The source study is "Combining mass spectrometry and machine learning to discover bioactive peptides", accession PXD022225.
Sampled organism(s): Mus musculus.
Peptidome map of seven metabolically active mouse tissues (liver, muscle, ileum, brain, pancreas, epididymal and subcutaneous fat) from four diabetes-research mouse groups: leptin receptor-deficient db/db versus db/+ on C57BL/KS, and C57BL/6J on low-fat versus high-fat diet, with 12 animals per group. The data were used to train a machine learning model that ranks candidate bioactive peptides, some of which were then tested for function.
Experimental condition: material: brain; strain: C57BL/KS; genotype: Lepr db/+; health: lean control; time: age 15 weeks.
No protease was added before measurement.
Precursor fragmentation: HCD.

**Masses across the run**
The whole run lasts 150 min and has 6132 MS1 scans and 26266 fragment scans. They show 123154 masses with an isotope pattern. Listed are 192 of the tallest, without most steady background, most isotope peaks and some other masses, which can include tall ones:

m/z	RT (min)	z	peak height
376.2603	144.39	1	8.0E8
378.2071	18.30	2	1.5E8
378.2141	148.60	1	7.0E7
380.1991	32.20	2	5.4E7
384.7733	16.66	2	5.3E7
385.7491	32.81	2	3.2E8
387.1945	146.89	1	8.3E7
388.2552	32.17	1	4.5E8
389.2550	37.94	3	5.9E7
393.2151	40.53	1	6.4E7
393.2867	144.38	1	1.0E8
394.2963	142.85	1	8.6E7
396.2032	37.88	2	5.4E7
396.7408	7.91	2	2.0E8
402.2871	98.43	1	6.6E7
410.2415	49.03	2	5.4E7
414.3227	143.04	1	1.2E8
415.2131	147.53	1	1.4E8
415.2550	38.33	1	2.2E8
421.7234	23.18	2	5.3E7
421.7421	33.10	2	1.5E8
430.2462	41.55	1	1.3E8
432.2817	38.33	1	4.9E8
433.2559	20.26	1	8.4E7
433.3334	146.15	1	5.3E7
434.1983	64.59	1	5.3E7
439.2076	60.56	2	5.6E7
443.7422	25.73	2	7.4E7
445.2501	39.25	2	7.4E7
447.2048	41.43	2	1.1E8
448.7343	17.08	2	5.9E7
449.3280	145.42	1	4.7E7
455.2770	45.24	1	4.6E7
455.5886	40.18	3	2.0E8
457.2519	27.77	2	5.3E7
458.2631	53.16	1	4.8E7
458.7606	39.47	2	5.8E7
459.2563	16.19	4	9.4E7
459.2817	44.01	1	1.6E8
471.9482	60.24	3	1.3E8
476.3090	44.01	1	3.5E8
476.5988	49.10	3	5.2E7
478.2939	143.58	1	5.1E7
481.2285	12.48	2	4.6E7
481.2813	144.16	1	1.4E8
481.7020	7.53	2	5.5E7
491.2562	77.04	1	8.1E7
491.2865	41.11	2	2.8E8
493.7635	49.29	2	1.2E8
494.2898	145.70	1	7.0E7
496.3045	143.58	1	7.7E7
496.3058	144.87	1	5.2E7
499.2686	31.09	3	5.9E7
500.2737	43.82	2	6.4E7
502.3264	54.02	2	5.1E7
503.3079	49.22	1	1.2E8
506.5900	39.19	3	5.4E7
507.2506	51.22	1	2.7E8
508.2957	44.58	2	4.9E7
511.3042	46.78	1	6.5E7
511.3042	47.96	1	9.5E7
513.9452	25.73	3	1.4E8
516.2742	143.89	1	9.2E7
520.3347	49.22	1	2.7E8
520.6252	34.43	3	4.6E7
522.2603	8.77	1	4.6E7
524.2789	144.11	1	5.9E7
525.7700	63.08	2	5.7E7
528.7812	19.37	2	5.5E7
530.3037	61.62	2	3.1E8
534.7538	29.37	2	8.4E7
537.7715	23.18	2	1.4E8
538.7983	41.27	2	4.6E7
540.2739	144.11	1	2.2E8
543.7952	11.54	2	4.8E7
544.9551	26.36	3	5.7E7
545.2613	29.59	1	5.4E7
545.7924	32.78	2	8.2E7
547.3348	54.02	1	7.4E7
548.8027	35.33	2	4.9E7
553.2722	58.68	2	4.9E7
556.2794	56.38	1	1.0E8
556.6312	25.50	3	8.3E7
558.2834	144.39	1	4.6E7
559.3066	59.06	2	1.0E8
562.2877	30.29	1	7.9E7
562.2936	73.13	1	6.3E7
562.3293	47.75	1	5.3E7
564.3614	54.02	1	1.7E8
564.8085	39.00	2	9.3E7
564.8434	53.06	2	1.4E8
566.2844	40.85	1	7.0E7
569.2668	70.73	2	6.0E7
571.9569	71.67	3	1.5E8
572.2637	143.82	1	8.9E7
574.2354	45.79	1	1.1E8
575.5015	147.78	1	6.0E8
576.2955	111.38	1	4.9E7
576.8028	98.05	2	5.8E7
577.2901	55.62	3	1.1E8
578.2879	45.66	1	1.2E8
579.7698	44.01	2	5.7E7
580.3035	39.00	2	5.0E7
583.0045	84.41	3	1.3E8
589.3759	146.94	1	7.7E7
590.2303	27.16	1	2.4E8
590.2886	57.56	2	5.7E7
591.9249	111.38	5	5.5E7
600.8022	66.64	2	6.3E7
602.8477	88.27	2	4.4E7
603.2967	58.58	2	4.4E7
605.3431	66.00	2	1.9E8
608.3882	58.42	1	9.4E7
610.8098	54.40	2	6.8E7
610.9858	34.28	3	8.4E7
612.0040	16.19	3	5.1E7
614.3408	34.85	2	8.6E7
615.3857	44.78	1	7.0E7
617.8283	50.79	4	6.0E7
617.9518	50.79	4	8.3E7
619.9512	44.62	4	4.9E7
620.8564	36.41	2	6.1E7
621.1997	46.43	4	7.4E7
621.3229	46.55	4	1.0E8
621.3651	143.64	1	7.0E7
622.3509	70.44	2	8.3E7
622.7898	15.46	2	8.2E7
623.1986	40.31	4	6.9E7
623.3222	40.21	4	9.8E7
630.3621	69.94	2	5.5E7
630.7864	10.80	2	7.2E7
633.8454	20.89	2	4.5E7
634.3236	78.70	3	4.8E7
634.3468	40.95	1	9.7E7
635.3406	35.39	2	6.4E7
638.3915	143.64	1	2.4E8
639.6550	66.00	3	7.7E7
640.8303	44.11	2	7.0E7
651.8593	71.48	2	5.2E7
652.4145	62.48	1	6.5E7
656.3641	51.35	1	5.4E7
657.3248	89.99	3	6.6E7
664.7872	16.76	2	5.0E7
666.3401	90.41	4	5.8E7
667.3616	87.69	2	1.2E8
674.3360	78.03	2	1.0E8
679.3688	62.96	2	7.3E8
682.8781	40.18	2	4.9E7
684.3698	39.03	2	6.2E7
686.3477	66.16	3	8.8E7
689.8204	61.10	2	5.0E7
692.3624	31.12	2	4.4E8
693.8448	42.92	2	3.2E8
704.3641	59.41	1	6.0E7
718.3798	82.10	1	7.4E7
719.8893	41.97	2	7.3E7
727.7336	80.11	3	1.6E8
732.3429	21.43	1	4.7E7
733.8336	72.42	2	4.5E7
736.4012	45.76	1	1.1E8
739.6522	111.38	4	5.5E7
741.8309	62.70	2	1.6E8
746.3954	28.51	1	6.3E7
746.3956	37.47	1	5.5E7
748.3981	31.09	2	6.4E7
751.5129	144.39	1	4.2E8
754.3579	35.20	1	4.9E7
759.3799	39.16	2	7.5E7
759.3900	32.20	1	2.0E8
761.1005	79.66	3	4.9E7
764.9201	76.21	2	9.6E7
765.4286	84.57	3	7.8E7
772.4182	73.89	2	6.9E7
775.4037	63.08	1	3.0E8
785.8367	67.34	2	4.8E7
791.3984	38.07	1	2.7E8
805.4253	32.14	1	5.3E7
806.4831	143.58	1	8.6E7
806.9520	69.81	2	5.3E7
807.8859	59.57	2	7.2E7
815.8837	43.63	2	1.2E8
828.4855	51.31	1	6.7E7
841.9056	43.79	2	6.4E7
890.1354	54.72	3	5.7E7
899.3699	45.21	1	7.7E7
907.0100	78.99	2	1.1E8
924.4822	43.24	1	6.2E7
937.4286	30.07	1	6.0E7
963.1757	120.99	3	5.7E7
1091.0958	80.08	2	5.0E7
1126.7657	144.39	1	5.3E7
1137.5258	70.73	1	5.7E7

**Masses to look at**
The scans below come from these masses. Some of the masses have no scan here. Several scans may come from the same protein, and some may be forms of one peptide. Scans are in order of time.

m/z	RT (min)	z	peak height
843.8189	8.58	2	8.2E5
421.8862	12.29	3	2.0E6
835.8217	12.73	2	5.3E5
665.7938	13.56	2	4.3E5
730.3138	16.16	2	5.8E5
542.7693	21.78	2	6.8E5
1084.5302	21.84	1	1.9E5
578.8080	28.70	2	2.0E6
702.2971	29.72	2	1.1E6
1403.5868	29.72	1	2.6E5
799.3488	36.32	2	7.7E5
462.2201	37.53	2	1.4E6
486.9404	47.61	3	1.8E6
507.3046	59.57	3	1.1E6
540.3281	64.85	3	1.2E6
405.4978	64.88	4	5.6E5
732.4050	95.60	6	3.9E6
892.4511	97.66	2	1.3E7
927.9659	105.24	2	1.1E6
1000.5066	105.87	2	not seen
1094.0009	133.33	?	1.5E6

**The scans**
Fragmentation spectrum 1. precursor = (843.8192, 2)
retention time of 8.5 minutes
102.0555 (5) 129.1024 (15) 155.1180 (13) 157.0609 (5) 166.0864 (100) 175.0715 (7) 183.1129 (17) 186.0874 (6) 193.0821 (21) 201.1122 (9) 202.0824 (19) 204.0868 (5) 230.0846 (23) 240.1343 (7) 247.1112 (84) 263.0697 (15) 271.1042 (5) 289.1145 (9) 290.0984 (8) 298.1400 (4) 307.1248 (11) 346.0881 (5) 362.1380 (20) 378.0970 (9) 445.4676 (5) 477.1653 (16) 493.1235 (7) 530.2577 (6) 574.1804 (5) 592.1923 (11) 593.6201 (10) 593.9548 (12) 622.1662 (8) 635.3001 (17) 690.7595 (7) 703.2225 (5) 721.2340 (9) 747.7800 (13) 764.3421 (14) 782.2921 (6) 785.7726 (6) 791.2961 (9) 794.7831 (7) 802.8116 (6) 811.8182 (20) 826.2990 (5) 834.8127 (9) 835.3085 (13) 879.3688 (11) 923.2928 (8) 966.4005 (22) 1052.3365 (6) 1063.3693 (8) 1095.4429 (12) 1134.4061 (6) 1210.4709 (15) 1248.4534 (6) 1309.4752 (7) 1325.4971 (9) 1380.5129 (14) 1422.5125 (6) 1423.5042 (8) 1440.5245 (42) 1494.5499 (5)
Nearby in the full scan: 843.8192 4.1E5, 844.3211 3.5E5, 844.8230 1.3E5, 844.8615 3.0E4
Peak identities:
- 193.0821: y2 +SS
- 307.1248: y3 +N
- 635.3001: y6 +KEA
- 764.3421: y7 +E
- 879.3688: y8 +D
- 966.4005: y9 +S
- 1095.4429: y10 +E
- 1210.4709: y11 +D
- 1325.4971: y12 +D
- 1440.5245: y13 +D
- 247.1112: b2 +VM(+15.99)
- 362.1380: b3 +D
- 477.1653: b4 +D
- 592.1923: b5 +D
- 721.2340: b6 +E
- 923.2928: b8 +SD
- 1052.3365: b9 +E
- 1309.4752: b11 +KE
- 1380.5129: b12 +A
- 690.7595: b12²⁺
- 1494.5499: b13 +N
- 747.7800: b13²⁺
- 791.2961: b14²⁺ +S
- 175.0715: y2-H2O
- 289.1145: y3-H2O
- 290.0984: y3-NH3
- 1422.5125: y13-H2O
- 1423.5042: y13-NH3
- 785.7726: y14-NH3²⁺
- 183.1129: b2-CH4SO
- 298.1400: b3-CH4SO
- 574.1804: b5-H2O
- 703.2225: b6-H2O
- 782.2921: b14-H2O²⁺
- 811.8182: p-CH4SO²⁺
- 834.8127: p-H2O²⁺
- 835.3085: p-NH3²⁺
- 186.0874: AN internal
- 202.0824: NS internal
- 263.0697: M(+15.99)D internal
- 346.0881: DDD internal
- 378.0970: M(+15.99)DD internal
- 493.1235: M(+15.99)DDD internal
- 102.0555: imm(E)
Suggested sequence: VM(+15.99)DDDESDEKEANSS - very high
From: NFU1 iron-sulfur cluster scaffold homolog, mitochondrial (Nfu1, Q9QZ23)

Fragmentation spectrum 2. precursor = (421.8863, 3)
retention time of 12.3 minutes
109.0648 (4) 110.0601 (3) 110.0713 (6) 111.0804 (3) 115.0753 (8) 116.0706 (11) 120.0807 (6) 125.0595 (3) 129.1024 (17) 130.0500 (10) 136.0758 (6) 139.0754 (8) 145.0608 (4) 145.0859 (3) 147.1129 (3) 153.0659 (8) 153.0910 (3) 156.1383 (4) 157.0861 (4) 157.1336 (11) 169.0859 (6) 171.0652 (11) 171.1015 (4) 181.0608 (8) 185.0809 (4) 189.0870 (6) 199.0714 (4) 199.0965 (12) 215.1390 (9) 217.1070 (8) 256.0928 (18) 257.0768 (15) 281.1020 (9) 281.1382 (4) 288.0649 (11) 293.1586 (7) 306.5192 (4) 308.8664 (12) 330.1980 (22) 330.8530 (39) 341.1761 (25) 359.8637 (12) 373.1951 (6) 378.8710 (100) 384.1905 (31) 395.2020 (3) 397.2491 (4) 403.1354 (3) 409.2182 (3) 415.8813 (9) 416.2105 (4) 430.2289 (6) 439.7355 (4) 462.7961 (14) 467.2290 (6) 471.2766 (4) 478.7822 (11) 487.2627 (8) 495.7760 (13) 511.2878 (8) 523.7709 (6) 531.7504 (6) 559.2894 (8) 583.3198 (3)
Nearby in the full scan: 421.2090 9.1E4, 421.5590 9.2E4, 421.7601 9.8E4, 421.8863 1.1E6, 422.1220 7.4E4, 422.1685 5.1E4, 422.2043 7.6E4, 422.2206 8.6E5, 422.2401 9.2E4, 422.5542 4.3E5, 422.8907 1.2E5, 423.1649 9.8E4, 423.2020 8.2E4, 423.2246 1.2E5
Peak identities: none
Suggested sequence: no peptide assigned

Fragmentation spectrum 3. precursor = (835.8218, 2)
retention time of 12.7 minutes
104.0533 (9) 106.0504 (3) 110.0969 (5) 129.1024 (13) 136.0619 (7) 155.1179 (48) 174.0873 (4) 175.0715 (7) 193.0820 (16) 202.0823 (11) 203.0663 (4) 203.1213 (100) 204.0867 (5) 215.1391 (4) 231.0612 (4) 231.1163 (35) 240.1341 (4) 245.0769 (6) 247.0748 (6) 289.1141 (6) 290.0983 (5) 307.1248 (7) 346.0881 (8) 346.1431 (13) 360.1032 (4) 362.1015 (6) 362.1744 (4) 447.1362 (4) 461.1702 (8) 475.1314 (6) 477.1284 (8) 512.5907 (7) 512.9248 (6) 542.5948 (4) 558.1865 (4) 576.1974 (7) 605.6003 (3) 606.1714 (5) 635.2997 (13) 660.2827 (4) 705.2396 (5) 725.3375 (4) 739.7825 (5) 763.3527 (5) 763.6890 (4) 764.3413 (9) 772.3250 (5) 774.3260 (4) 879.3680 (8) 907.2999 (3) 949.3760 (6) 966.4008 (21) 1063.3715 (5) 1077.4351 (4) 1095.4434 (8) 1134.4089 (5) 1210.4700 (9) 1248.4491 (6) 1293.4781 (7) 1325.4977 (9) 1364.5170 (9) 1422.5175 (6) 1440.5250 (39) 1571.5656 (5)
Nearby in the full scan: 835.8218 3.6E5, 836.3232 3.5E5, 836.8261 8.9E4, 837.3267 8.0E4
Relative to scan 1, the neutral mass is about 15.99 Da lighter. The peaks in common include scan 1's y6, y7, y8, y9, y10, y11, y12 and y13. Moved by the same mass: that scan's b2 to 231.1163, b3 to 346.1431, b4 to 461.1702, b5 to 576.1974, b6 to 705.2396.
Peak identities:
- 106.0504: y1 +S
- 193.0820: y2 +S
- 307.1248: y3 +N
- 635.2997: y6 +KEA
- 764.3413: y7 +E
- 879.3680: y8 +D
- 966.4008: y9 +S
- 1095.4434: y10 +E
- 1210.4700: y11 +D
- 1325.4977: y12 +D
- 1440.5250: y13 +D
- 1571.5656: y14 +M
- 231.1163: b2 +VM
- 346.1431: b3 +D
- 461.1702: b4 +D
- 576.1974: b5 +D
- 705.2396: b6 +E
- 907.2999: b8 +SD
- 1293.4781: b11 +EKE
- 1364.5170: b12 +A
- 739.7825: b13²⁺ +N
- 175.0715: y2-H2O
- 289.1141: y3-H2O
- 290.0983: y3-NH3
- 949.3760: y9-NH3
- 1077.4351: y10-H2O
- 1422.5175: y13-H2O
- 558.1865: b5-H2O
- 203.1213: a2
- 174.0873: NS-CO internal
- 202.0823: NS internal
- 203.0663: SD internal
- 231.0612: DD internal
- 245.0769: DE internal
- 247.0748: MD internal
- 346.0881: DDD internal
- 360.1032: DDE internal
- 362.1015: MDD internal
- 447.1362: DDES internal
- 475.1314: DDDE internal
- 477.1284: MDDD internal
- 104.0533: imm(M)
Suggested sequence: VMDDDESDEKEANSS - very high
From: NFU1 iron-sulfur cluster scaffold homolog, mitochondrial (Nfu1, Q9QZ23)

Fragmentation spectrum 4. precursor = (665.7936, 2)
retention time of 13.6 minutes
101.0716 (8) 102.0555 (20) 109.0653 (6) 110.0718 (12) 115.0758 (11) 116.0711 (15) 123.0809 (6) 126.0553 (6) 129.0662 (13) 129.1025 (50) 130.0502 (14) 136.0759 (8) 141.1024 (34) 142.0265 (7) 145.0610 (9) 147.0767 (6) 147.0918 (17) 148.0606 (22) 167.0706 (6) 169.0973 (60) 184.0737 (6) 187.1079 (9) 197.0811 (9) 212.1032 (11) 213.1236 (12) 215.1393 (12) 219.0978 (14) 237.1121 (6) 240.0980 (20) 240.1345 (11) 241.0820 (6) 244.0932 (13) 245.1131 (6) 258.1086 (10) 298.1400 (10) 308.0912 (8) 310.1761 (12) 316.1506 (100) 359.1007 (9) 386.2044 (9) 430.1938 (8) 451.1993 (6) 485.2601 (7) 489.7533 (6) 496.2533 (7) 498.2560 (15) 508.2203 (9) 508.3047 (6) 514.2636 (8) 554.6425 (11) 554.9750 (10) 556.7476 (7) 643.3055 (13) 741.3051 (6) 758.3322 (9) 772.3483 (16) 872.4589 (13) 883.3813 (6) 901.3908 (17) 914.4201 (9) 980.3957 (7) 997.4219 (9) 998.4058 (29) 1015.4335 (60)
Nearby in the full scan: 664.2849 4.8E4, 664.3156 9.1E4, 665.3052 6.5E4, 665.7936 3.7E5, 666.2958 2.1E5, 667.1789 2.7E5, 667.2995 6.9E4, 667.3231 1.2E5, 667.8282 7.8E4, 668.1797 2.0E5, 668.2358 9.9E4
Peak identities:
- 148.0606: y1 +E
- 219.0978: y2 +A
- 316.1506: y3 +P
- 430.1938: y4 +N
- 130.0502: b1 +(+42.01)-S
- 258.1086: b2 +Q
- 386.2044: b3 +K
- 514.2636: b4 +Q
- 643.3055: b5 +E
- 772.3483: b6 +E
- 901.3908: b7 +E
- 451.1993: b7²⁺
- 1015.4335: b8 +N
- 508.2203: b8²⁺
- 556.7476: b9²⁺ +P
- 298.1400: y3-H2O
- 240.0980: b2-H2O
- 241.0820: b2-NH3
- 496.2533: b4-H2O
- 883.3813: b7-H2O
- 997.4219: b8-H2O
- 998.4058: b8-NH3
- 102.0555: a1
- 141.1024: PA-CO internal
- 169.0973: PA internal
- 212.1032: NP internal
- 244.0932: EN internal
- 101.0716: imm(Q)
Suggested sequence: (+42.01)-SQKQEEENPAE - very high
From: Alpha-endosulfine (Ensa, P60840)

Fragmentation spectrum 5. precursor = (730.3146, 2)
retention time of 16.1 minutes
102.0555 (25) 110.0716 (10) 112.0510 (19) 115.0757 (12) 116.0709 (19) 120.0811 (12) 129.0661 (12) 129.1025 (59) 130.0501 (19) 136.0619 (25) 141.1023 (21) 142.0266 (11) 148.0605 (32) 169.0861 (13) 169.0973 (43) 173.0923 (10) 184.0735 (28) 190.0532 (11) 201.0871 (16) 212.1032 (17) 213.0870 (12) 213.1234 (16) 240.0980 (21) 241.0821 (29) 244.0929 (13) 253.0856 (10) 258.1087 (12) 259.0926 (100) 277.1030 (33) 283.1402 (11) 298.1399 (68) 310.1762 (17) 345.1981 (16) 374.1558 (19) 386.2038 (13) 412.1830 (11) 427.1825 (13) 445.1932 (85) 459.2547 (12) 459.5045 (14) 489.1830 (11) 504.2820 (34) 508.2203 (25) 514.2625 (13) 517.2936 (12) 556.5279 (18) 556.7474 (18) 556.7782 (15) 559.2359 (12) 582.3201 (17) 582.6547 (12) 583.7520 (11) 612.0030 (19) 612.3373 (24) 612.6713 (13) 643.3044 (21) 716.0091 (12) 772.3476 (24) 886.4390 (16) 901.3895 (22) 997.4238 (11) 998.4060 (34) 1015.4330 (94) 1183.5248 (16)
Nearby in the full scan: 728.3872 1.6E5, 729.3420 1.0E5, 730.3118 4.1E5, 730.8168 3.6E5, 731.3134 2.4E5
Compared with scan 4, this peptide measures about 129.04 Da heavier. Recurring here: scan 4's b4, b5, b6, b7, b8, b8²⁺, b9²⁺ and y1. Moved by the same mass: that scan's y3 to 445.1932 (y4 here), y4 to 559.2359 (y5 here).
Peak identities:
- 148.0605: y1 +E
- 277.1030: y2 +E
- 445.1932: y4 +PA
- 559.2359: y5 +N
- 130.0501: b1 +(+42.01)-S
- 258.1087: b2 +Q
- 386.2038: b3 +K
- 514.2625: b4 +Q
- 643.3044: b5 +E
- 772.3476: b6 +E
- 901.3895: b7 +E
- 1015.4330: b8 +N
- 508.2203: b8²⁺
- 556.7474: b9²⁺ +P
- 1183.5248: b10 +A
- 259.0926: y2-H2O
- 427.1825: y4-H2O
- 240.0980: b2-H2O
- 241.0821: b2-NH3
- 997.4238: b8-H2O
- 998.4060: b8-NH3
- 583.7520: b10-NH3²⁺
- 102.0555: a1
- 141.1023: PA-CO internal
- 169.0973: PA internal
- 173.0923: AE-CO internal
- 201.0871: AE internal
- 212.1032: NP internal
- 244.0929: EN internal
- 283.1402: NPA internal
- 298.1399: PAE internal
- 412.1830: ENPA internal
Suggested sequence: (+42.01)-SQKQEEENPAEE - very high
From: Alpha-endosulfine (Ensa, P60840)

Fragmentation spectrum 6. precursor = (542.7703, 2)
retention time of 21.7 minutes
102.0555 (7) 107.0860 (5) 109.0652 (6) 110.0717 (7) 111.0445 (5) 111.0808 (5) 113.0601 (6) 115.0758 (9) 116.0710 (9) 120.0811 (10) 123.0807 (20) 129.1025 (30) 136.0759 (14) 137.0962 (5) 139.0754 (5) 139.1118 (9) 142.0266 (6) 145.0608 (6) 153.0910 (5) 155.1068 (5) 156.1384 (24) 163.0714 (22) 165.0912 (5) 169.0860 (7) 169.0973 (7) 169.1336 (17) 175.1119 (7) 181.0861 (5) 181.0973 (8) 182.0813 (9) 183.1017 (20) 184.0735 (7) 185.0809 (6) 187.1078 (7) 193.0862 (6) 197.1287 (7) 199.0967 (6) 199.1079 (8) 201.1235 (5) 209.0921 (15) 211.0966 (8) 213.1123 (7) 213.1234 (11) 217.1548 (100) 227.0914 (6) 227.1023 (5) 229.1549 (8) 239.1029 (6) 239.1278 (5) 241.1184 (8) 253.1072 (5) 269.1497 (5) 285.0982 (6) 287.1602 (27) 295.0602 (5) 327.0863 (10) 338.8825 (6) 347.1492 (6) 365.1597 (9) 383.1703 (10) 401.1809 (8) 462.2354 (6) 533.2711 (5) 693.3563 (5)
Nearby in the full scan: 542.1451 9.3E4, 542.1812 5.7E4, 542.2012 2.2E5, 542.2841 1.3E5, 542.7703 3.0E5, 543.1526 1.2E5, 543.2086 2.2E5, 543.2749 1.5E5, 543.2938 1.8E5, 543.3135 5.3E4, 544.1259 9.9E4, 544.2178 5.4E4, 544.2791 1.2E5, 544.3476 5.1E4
Peak identities:
- 163.0714: y2 +SG
- 227.1023: b2 +EP
- 693.3563: b8
- 145.0608: y2-H2O
- 209.0921: b2-H2O
- 462.2354: b5-H2O
- 533.2711: b6-H2O
- 102.0555: a1
- 199.1079: a2
Suggested sequence: EPPVGAAAAGTSG - high
From: Proline-rich transmembrane protein 3 (Prrt3, Q6PE13)

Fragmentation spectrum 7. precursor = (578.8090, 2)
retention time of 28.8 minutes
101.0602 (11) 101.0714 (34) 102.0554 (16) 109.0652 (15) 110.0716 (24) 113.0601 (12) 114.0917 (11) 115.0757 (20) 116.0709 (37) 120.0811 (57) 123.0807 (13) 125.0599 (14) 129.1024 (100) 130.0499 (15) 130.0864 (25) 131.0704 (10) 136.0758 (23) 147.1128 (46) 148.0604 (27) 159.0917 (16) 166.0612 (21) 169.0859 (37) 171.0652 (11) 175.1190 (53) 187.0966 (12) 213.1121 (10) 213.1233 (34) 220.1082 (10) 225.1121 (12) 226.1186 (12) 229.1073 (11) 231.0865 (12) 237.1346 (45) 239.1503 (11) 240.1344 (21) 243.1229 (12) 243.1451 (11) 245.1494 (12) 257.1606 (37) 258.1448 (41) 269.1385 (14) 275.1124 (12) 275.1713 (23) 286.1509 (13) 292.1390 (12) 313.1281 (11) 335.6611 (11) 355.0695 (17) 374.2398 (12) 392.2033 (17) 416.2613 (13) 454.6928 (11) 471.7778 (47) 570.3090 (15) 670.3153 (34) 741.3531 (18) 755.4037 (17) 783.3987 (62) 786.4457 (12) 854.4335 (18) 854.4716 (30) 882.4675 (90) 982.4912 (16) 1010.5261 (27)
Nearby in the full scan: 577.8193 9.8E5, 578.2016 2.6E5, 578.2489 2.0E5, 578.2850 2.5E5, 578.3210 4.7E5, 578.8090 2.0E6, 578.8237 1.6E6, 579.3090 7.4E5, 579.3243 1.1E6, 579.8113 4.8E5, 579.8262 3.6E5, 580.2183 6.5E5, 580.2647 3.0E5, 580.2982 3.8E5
Peak identities:
- 175.1190: y1 +R
- 416.2613: y4 +LGA
- 786.4457: y7 +EQL
- 741.3531: b9
- 854.4335: b10 +L
- 982.4912: b12 +GA
- 286.1509: y3-NH3
- 101.0714: imm(Q)
- 102.0554: imm(E)
Suggested sequence: GGAGGAEQLLGAR - low or TNSKLNSHQK - very low
From: Homeobox protein engrailed-2 (En2, P09066), if the peptide is right

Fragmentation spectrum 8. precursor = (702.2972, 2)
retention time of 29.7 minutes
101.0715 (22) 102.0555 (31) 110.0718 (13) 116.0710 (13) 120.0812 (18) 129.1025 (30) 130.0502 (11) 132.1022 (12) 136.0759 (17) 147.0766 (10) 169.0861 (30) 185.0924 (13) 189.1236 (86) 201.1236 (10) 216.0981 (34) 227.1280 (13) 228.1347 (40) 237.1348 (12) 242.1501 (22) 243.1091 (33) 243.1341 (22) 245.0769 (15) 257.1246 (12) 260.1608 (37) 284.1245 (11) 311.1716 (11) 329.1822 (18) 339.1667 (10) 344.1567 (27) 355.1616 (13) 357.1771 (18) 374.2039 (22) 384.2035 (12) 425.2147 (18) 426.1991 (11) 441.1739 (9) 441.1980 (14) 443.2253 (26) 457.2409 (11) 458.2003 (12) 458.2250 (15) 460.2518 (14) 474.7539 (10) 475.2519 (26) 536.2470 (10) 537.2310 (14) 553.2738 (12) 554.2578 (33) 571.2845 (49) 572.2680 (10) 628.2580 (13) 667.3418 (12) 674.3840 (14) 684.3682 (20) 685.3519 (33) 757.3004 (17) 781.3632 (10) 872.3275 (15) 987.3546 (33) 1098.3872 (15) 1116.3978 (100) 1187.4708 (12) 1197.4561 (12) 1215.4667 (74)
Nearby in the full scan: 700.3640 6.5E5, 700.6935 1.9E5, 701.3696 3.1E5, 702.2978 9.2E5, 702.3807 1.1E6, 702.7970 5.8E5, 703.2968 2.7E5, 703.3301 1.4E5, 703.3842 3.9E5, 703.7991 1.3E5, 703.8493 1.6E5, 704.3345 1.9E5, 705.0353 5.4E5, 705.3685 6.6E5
Peak identities:
- 189.1236: y2 +VA
- 284.1245: b3 +PGE
- 355.1616: b4 +A
- 628.2580: b7 +GSE
- 757.3004: b8 +E
- 872.3275: b9 +D
- 987.3546: b10 +D
- 1116.3978: b11 +E
- 1215.4667: b12 +V
- 1098.3872: b11-H2O
- 1197.4561: b12-H2O
- 1187.4708: a12
- 216.0981: AGS internal
- 102.0555: imm(E)
Suggested sequence: PGEAGSEEDDEVVA - very high
From: NFU1 iron-sulfur cluster scaffold homolog, mitochondrial (Nfu1, Q9QZ23)

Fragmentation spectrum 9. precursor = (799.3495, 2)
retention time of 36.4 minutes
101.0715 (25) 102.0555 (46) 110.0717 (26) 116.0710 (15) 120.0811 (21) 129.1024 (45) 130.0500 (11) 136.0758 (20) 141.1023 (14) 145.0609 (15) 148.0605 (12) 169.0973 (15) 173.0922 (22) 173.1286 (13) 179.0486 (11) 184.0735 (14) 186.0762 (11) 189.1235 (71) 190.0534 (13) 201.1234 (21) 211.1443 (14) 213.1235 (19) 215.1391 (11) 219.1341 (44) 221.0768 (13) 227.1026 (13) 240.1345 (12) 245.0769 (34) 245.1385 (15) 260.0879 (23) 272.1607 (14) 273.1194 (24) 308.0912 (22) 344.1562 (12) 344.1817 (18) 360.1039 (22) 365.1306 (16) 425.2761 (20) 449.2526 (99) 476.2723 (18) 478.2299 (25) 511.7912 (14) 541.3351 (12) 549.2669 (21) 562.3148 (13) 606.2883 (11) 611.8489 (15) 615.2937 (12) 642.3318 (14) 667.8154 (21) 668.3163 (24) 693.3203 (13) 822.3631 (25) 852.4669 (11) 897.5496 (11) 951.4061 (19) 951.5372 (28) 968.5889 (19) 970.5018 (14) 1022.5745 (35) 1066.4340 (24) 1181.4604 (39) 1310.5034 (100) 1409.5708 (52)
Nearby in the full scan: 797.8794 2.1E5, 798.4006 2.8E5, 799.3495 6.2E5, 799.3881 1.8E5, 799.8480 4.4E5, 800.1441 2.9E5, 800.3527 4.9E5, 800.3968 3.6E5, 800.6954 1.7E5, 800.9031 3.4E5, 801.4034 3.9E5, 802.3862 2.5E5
Relative to scan 8, this peptide measures about 194.10 Da heavier. The peaks in common include that scan's y2. Shifted by that mass: that scan's b3 to 478.2299 (b5 here), b4 to 549.2669 (b6 here), b7 to 822.3631 (b9 here), b8 to 951.4061 (b10 here), b9 to 1066.4340 (b11 here).
Peak identities:
- 189.1235: y2 +VA
- 478.2299: b5
- 549.2669: b6 +A
- 606.2883: b7 +G
- 693.3203: b8 +S
- 822.3631: b9 +E
- 951.4061: b10 +E
- 1066.4340: b11 +D
- 1181.4604: b12 +D
- 1310.5034: b13 +E
- 1409.5708: b14 +V
- 360.1039: EDD internal
- 102.0555: imm(E)
Suggested sequence: PPPGEAGSEEDDEVVA - very high
From: NFU1 iron-sulfur cluster scaffold homolog, mitochondrial (Nfu1, Q9QZ23)

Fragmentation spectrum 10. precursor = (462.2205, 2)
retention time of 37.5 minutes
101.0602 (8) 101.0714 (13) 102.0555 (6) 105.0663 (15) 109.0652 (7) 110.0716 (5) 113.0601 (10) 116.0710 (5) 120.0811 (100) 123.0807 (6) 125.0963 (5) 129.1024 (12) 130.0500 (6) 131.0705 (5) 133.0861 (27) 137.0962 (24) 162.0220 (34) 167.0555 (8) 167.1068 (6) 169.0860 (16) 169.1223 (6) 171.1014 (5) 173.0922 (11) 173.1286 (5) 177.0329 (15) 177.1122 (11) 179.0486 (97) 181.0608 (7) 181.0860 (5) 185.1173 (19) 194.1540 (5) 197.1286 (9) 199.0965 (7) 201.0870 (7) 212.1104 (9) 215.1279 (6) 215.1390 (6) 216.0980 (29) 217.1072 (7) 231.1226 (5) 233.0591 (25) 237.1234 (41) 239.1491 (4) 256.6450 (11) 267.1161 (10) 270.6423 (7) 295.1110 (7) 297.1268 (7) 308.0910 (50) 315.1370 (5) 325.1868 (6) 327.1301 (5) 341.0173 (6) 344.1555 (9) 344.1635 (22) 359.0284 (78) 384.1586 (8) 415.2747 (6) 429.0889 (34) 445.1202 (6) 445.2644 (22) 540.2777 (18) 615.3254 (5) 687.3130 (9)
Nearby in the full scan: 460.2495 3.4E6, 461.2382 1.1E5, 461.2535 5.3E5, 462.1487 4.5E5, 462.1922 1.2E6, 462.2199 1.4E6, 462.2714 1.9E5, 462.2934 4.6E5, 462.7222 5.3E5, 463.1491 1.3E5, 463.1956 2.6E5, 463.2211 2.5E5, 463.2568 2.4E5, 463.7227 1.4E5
Peak identities: none
Suggested sequence: unassigned

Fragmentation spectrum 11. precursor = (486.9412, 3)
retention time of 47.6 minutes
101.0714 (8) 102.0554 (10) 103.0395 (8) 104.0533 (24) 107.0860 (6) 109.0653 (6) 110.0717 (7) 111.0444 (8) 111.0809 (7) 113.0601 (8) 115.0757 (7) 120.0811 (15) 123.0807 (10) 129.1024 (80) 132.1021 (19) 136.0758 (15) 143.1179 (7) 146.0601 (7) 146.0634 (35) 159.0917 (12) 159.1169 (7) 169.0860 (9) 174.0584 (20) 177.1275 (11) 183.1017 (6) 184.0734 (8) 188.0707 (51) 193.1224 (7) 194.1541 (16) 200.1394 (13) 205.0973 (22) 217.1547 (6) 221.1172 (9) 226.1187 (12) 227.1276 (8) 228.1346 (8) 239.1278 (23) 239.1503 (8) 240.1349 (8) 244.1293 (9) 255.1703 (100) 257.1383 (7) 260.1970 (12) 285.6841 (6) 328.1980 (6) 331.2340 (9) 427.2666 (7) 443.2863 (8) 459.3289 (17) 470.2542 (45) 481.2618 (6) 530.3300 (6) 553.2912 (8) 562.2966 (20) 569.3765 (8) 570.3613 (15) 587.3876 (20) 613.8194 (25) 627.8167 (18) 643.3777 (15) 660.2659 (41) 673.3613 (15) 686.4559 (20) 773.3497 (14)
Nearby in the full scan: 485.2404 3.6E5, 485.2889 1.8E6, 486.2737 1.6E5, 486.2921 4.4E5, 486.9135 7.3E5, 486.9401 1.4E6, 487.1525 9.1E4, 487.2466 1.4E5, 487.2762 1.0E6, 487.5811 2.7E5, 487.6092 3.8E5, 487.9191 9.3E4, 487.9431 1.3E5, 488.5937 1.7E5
Peak identities:
- 132.1021: y1 +L
- 260.1970: y2 +K
- 331.2340: y3 +A
- 459.3289: y4 +K
- 587.3876: y5 +Q
- 686.4559: y6 +V
- 643.3777: y11²⁺
- 174.0584: b1 +(+42.01)-M
- 660.2659: b5
- 773.3497: b6 +L
- 570.3613: y5-NH3
- 285.6841: y5-NH3²⁺
- 146.0634: a1
- 481.2618: p-NH3³⁺
- 328.1980: QKA internal
- 427.2666: VQKA internal
- 101.0714: imm(Q)
- 102.0554: imm(E)
- 104.0533: imm(M)
Suggested sequence: (+42.01)-MDKNELVQKAKL - very high
From: 14-3-3 protein zeta/delta (Ywhaz, P63101)

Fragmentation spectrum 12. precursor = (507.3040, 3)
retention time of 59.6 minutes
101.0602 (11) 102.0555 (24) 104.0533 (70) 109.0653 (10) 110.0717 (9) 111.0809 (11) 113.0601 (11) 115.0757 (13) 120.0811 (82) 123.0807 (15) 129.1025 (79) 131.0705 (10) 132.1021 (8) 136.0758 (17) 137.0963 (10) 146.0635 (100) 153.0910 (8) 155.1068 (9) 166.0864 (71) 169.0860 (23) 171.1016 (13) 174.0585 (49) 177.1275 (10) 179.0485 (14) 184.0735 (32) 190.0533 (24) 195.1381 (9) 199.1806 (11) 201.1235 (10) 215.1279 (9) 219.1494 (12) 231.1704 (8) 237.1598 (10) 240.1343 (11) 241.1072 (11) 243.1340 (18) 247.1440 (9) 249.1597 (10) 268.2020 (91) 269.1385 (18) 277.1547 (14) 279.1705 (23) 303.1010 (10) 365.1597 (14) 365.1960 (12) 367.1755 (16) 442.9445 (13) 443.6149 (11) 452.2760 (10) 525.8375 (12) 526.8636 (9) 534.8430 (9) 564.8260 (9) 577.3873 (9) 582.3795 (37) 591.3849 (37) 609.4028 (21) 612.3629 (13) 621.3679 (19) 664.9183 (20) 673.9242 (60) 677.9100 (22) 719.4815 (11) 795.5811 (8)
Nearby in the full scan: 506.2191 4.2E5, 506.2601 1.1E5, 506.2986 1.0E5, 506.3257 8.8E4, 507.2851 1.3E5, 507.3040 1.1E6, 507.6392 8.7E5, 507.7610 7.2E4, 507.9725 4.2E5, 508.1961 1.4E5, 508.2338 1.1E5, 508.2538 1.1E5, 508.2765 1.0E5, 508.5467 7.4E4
Peak identities:
- 166.0864: y1 +F
- 279.1705: y2 +I
- 591.3849: y5 +AKI
- 719.4815: y6 +K
- 609.4028: y10²⁺
- 673.9242: y11²⁺ +E
- 174.0585: b1 +(+42.01)-M
- 303.1010: b2 +E
- 564.8260: b9²⁺
- 621.3679: b10²⁺ +I
- 677.9100: b11²⁺ +I
- 664.9183: y11-H2O²⁺
- 612.3629: b10-H2O²⁺
- 146.0635: a1
- 102.0555: imm(E)
- 104.0533: imm(M)
- 120.0811: imm(F)
Suggested sequence: (+42.01)-MEEKLKKAKIIF - very high
From: Adenylate kinase isoenzyme 1 (Ak1, Q9R0Y5)

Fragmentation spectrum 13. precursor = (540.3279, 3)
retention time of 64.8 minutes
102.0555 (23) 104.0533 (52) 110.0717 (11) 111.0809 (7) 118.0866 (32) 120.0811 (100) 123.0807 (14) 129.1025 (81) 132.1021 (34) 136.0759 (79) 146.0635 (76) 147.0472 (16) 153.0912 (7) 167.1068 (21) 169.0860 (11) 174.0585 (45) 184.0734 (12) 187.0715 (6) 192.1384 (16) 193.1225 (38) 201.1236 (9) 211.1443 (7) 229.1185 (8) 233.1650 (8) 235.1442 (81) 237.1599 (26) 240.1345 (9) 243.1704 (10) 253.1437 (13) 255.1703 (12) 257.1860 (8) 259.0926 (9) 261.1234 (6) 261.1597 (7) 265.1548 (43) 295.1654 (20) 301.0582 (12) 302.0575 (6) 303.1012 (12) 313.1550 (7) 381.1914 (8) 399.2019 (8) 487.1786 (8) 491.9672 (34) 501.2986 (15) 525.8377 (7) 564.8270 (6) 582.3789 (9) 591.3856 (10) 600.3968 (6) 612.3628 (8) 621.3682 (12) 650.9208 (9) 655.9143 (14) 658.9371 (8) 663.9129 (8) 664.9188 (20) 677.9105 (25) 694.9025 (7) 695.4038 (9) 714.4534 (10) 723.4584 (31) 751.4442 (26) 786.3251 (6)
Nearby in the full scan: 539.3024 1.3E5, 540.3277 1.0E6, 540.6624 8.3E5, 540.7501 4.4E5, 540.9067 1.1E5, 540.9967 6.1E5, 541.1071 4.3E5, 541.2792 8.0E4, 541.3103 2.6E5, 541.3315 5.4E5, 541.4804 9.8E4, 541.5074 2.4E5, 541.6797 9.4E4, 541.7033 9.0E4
Against scan 12, this peptide measures about 99.07 Da heavier. Shared peaks include scan 12's b1, b2, b9²⁺, b10²⁺ and b11²⁺. Moved by the same mass, divided by the ion's charge: scan 12's y1 to 265.1548 (y2 here), y10²⁺ to 658.9371 (y11²⁺ here), y11²⁺ to 723.4584 (y12²⁺ here).
Peak identities:
- 118.0866: y1 +V
- 265.1548: y2 +F
- 658.9371: y11²⁺
- 723.4584: y12²⁺ +E
- 174.0585: b1 +(+42.01)-M
- 303.1012: b2 +E
- 564.8270: b9²⁺
- 621.3682: b10²⁺ +I
- 677.9105: b11²⁺ +I
- 751.4442: b12²⁺ +F
- 714.4534: y12-H2O²⁺
- 612.3628: b10-H2O²⁺
- 146.0635: a1
- 102.0555: imm(E)
- 104.0533: imm(M)
- 120.0811: imm(F)
Suggested sequence: (+42.01)-MEEKLKKAKIIFV - very high
From: Adenylate kinase isoenzyme 1 (Ak1, Q9R0Y5)

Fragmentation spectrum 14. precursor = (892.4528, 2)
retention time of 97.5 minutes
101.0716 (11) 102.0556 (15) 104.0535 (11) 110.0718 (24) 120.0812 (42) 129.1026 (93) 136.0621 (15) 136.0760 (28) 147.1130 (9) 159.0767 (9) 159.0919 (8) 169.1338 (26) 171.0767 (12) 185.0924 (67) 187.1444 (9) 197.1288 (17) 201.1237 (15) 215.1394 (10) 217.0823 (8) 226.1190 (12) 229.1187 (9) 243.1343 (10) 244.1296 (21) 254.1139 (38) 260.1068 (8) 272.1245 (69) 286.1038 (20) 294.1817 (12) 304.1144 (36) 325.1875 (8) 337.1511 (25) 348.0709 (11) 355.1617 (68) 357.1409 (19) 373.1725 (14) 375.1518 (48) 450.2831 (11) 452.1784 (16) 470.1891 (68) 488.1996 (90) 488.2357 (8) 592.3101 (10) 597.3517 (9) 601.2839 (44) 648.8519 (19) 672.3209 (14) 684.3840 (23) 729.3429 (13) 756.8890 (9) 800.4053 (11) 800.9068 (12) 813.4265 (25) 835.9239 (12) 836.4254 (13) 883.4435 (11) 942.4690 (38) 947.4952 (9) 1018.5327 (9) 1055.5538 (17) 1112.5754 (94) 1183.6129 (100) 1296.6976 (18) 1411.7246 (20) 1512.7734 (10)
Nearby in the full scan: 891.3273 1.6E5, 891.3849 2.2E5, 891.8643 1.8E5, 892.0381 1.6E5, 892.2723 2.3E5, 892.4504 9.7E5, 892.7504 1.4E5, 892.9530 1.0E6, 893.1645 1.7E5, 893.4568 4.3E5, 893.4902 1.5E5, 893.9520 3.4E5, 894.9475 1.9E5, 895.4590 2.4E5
Peak identities:
- 294.1817: y2 +KF
- 450.2831: y3 +R
- 597.3517: y4 +F
- 684.3840: y5 +S
- 813.4265: y6 +E
- 942.4690: y7 +E
- 1055.5538: y8 +L
- 1112.5754: y9 +G
- 1183.6129: y10 +A
- 592.3101: y10²⁺
- 1296.6976: y11 +I
- 648.8519: y11²⁺
- 1411.7246: y12 +D
- 1512.7734: y13 +T
- 756.8890: y13²⁺
- 800.4053: y14²⁺ +S
- 835.9239: y15²⁺ +A
- 185.0924: b2 +(+42.01)-AA
- 272.1245: b3 +S
- 373.1725: b4 +T
- 488.1996: b5 +D
- 601.2839: b6 +I
- 672.3209: b7 +A
- 729.3429: b8 +G
- 254.1139: b3-H2O
- 355.1617: b4-H2O
- 470.1891: b5-H2O
- 800.9068: b15-H2O²⁺
- 244.1296: a3
- 883.4435: p-H2O²⁺
- 159.0767: AS internal
- 201.1237: DI-CO internal
- 215.1394: LE-CO internal
- 217.0823: TD internal
- 229.1187: DI internal
- 243.1343: LE internal
- 286.1038: STD-H2O internal
- 304.1144: STD internal
- 375.1518: ASTD internal
- 102.0556: imm(E)
- 120.0812: imm(F)
- 836.4254: y15²⁺ M+1
Suggested sequence: (+42.01)-AASTDIAGLEESFRKF - very high
From: Tubulin polymerization-promoting protein family member 3 (Tppp3, Q9CRB6)

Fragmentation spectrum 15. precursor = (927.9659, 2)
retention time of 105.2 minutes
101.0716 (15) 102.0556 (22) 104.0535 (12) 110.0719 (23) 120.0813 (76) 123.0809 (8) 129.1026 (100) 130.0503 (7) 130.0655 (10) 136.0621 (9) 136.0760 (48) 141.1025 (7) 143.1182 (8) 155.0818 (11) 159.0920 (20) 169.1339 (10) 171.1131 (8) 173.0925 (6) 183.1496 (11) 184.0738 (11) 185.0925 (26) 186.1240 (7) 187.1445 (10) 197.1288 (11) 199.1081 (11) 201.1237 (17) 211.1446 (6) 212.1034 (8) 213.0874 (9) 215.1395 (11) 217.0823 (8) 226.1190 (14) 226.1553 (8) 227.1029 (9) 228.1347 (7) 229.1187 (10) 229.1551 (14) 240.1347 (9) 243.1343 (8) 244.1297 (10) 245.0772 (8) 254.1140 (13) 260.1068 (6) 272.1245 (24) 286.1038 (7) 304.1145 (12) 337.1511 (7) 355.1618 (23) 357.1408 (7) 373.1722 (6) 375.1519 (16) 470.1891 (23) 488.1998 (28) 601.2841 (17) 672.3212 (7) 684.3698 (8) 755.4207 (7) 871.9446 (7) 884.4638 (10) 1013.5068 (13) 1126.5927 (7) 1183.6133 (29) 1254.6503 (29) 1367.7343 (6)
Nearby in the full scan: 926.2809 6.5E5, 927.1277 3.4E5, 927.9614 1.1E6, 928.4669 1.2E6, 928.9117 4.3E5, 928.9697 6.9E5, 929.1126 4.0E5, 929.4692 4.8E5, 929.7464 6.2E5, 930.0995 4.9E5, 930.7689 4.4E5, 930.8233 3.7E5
Relative to scan 14, the neutral mass is about 71.03 Da heavier. Shared peaks include that scan's b2, b3, b4, b5, b6 and b7. Shifted by that mass: scan 14's y5 to 755.4207 (y6 here), y6 to 884.4638 (y7 here), y7 to 1013.5068 (y8 here), y8 to 1126.5927 (y9 here), y9 to 1183.6133 (y10 here).
Peak identities:
- 755.4207: y6
- 884.4638: y7 +E
- 1013.5068: y8 +E
- 1126.5927: y9 +L
- 1183.6133: y10 +G
- 1254.6503: y11 +A
- 1367.7343: y12 +I
- 684.3698: y12²⁺
- 185.0925: b2 +(+42.01)-AA
- 272.1245: b3 +S
- 373.1722: b4 +T
- 488.1998: b5 +D
- 601.2841: b6 +I
- 672.3212: b7 +A
- 254.1140: b3-H2O
- 355.1618: b4-H2O
- 470.1891: b5-H2O
- 244.1297: a3
- 286.1038: STD-H2O internal
- 304.1145: STD internal
- 375.1519: ASTD internal
- 102.0556: imm(E)
- 120.0813: imm(F)
Suggested sequence: (+42.01)-AASTDIAGLEESFRKFA - very high
From: Tubulin polymerization-promoting protein family member 3 (Tppp3, Q9CRB6)

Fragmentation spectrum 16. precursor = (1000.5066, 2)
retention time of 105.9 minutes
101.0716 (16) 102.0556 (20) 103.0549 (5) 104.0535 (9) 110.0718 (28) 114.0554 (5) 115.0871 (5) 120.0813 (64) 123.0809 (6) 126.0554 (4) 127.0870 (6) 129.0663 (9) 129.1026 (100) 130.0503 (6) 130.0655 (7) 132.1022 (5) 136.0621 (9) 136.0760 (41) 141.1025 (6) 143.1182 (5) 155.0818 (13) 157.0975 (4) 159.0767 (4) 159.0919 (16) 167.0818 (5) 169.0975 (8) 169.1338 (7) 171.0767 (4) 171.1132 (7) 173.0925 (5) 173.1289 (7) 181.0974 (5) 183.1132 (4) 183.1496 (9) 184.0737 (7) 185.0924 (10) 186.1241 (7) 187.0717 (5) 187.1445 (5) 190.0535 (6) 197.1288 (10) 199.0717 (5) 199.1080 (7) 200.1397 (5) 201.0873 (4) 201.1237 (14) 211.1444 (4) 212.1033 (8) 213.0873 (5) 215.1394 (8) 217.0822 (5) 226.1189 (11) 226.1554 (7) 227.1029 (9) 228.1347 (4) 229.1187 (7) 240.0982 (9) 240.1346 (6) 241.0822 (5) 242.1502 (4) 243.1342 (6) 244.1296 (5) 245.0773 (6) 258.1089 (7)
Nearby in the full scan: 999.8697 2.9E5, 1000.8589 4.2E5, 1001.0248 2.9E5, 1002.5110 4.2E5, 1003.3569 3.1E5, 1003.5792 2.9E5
Peak identities: none
Suggested sequence: no reliable match

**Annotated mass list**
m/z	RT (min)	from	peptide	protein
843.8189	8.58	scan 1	VM(+15.99)DDDESDEKEANSS	Nfu1
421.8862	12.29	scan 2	unknown	-
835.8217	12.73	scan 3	VMDDDESDEKEANSS	Nfu1
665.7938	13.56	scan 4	(+42.01)-SQKQEEENPAE	Ensa
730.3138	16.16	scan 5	(+42.01)-SQKQEEENPAEE	Ensa
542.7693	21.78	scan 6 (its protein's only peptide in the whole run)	EPPVGAAAAGTSG	Prrt3 (rests on one peptide)
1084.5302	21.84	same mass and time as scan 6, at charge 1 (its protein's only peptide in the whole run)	EPPVGAAAAGTSG	Prrt3 (rests on one peptide)
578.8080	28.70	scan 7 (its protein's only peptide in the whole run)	GGAGGAEQLLGAR (uncertain)	En2, if the peptide is right (rests on one peptide)
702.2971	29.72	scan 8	PGEAGSEEDDEVVA	Nfu1
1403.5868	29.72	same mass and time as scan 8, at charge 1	PGEAGSEEDDEVVA	Nfu1
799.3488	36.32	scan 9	PPPGEAGSEEDDEVVA	Nfu1
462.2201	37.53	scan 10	unknown	-
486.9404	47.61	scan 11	(+42.01)-MDKNELVQKAKL	Ywhaz
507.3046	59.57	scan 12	(+42.01)-MEEKLKKAKIIF	Ak1
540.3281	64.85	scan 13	(+42.01)-MEEKLKKAKIIFV	Ak1
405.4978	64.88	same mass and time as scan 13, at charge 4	(+42.01)-MEEKLKKAKIIFV	Ak1
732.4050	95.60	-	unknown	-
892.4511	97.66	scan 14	(+42.01)-AASTDIAGLEESFRKF	Tppp3
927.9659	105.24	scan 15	(+42.01)-AASTDIAGLEESFRKFA	Tppp3
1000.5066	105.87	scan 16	unknown	-
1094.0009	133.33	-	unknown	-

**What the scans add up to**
- Scans 1, 3, 8 and 9: 3 peptides of NFU1 iron-sulfur cluster scaffold homolog, mitochondrial (Nfu1, Q9QZ23). These scans cover residues 156-171 and 241-255 of its 255 residues.
- Scans 4 and 5: 2 peptides of Alpha-endosulfine (Ensa, P60840). These scans cover residues 2-13 of its 121 residues.
- Scans 12 and 13: 2 peptides of Adenylate kinase isoenzyme 1 (Ak1, Q9R0Y5). These scans cover residues 1-13 of its 194 residues.
- Scans 14 and 15: 2 peptides of Tubulin polymerization-promoting protein family member 3 (Tppp3, Q9CRB6). These scans cover residues 2-18 of its 176 residues.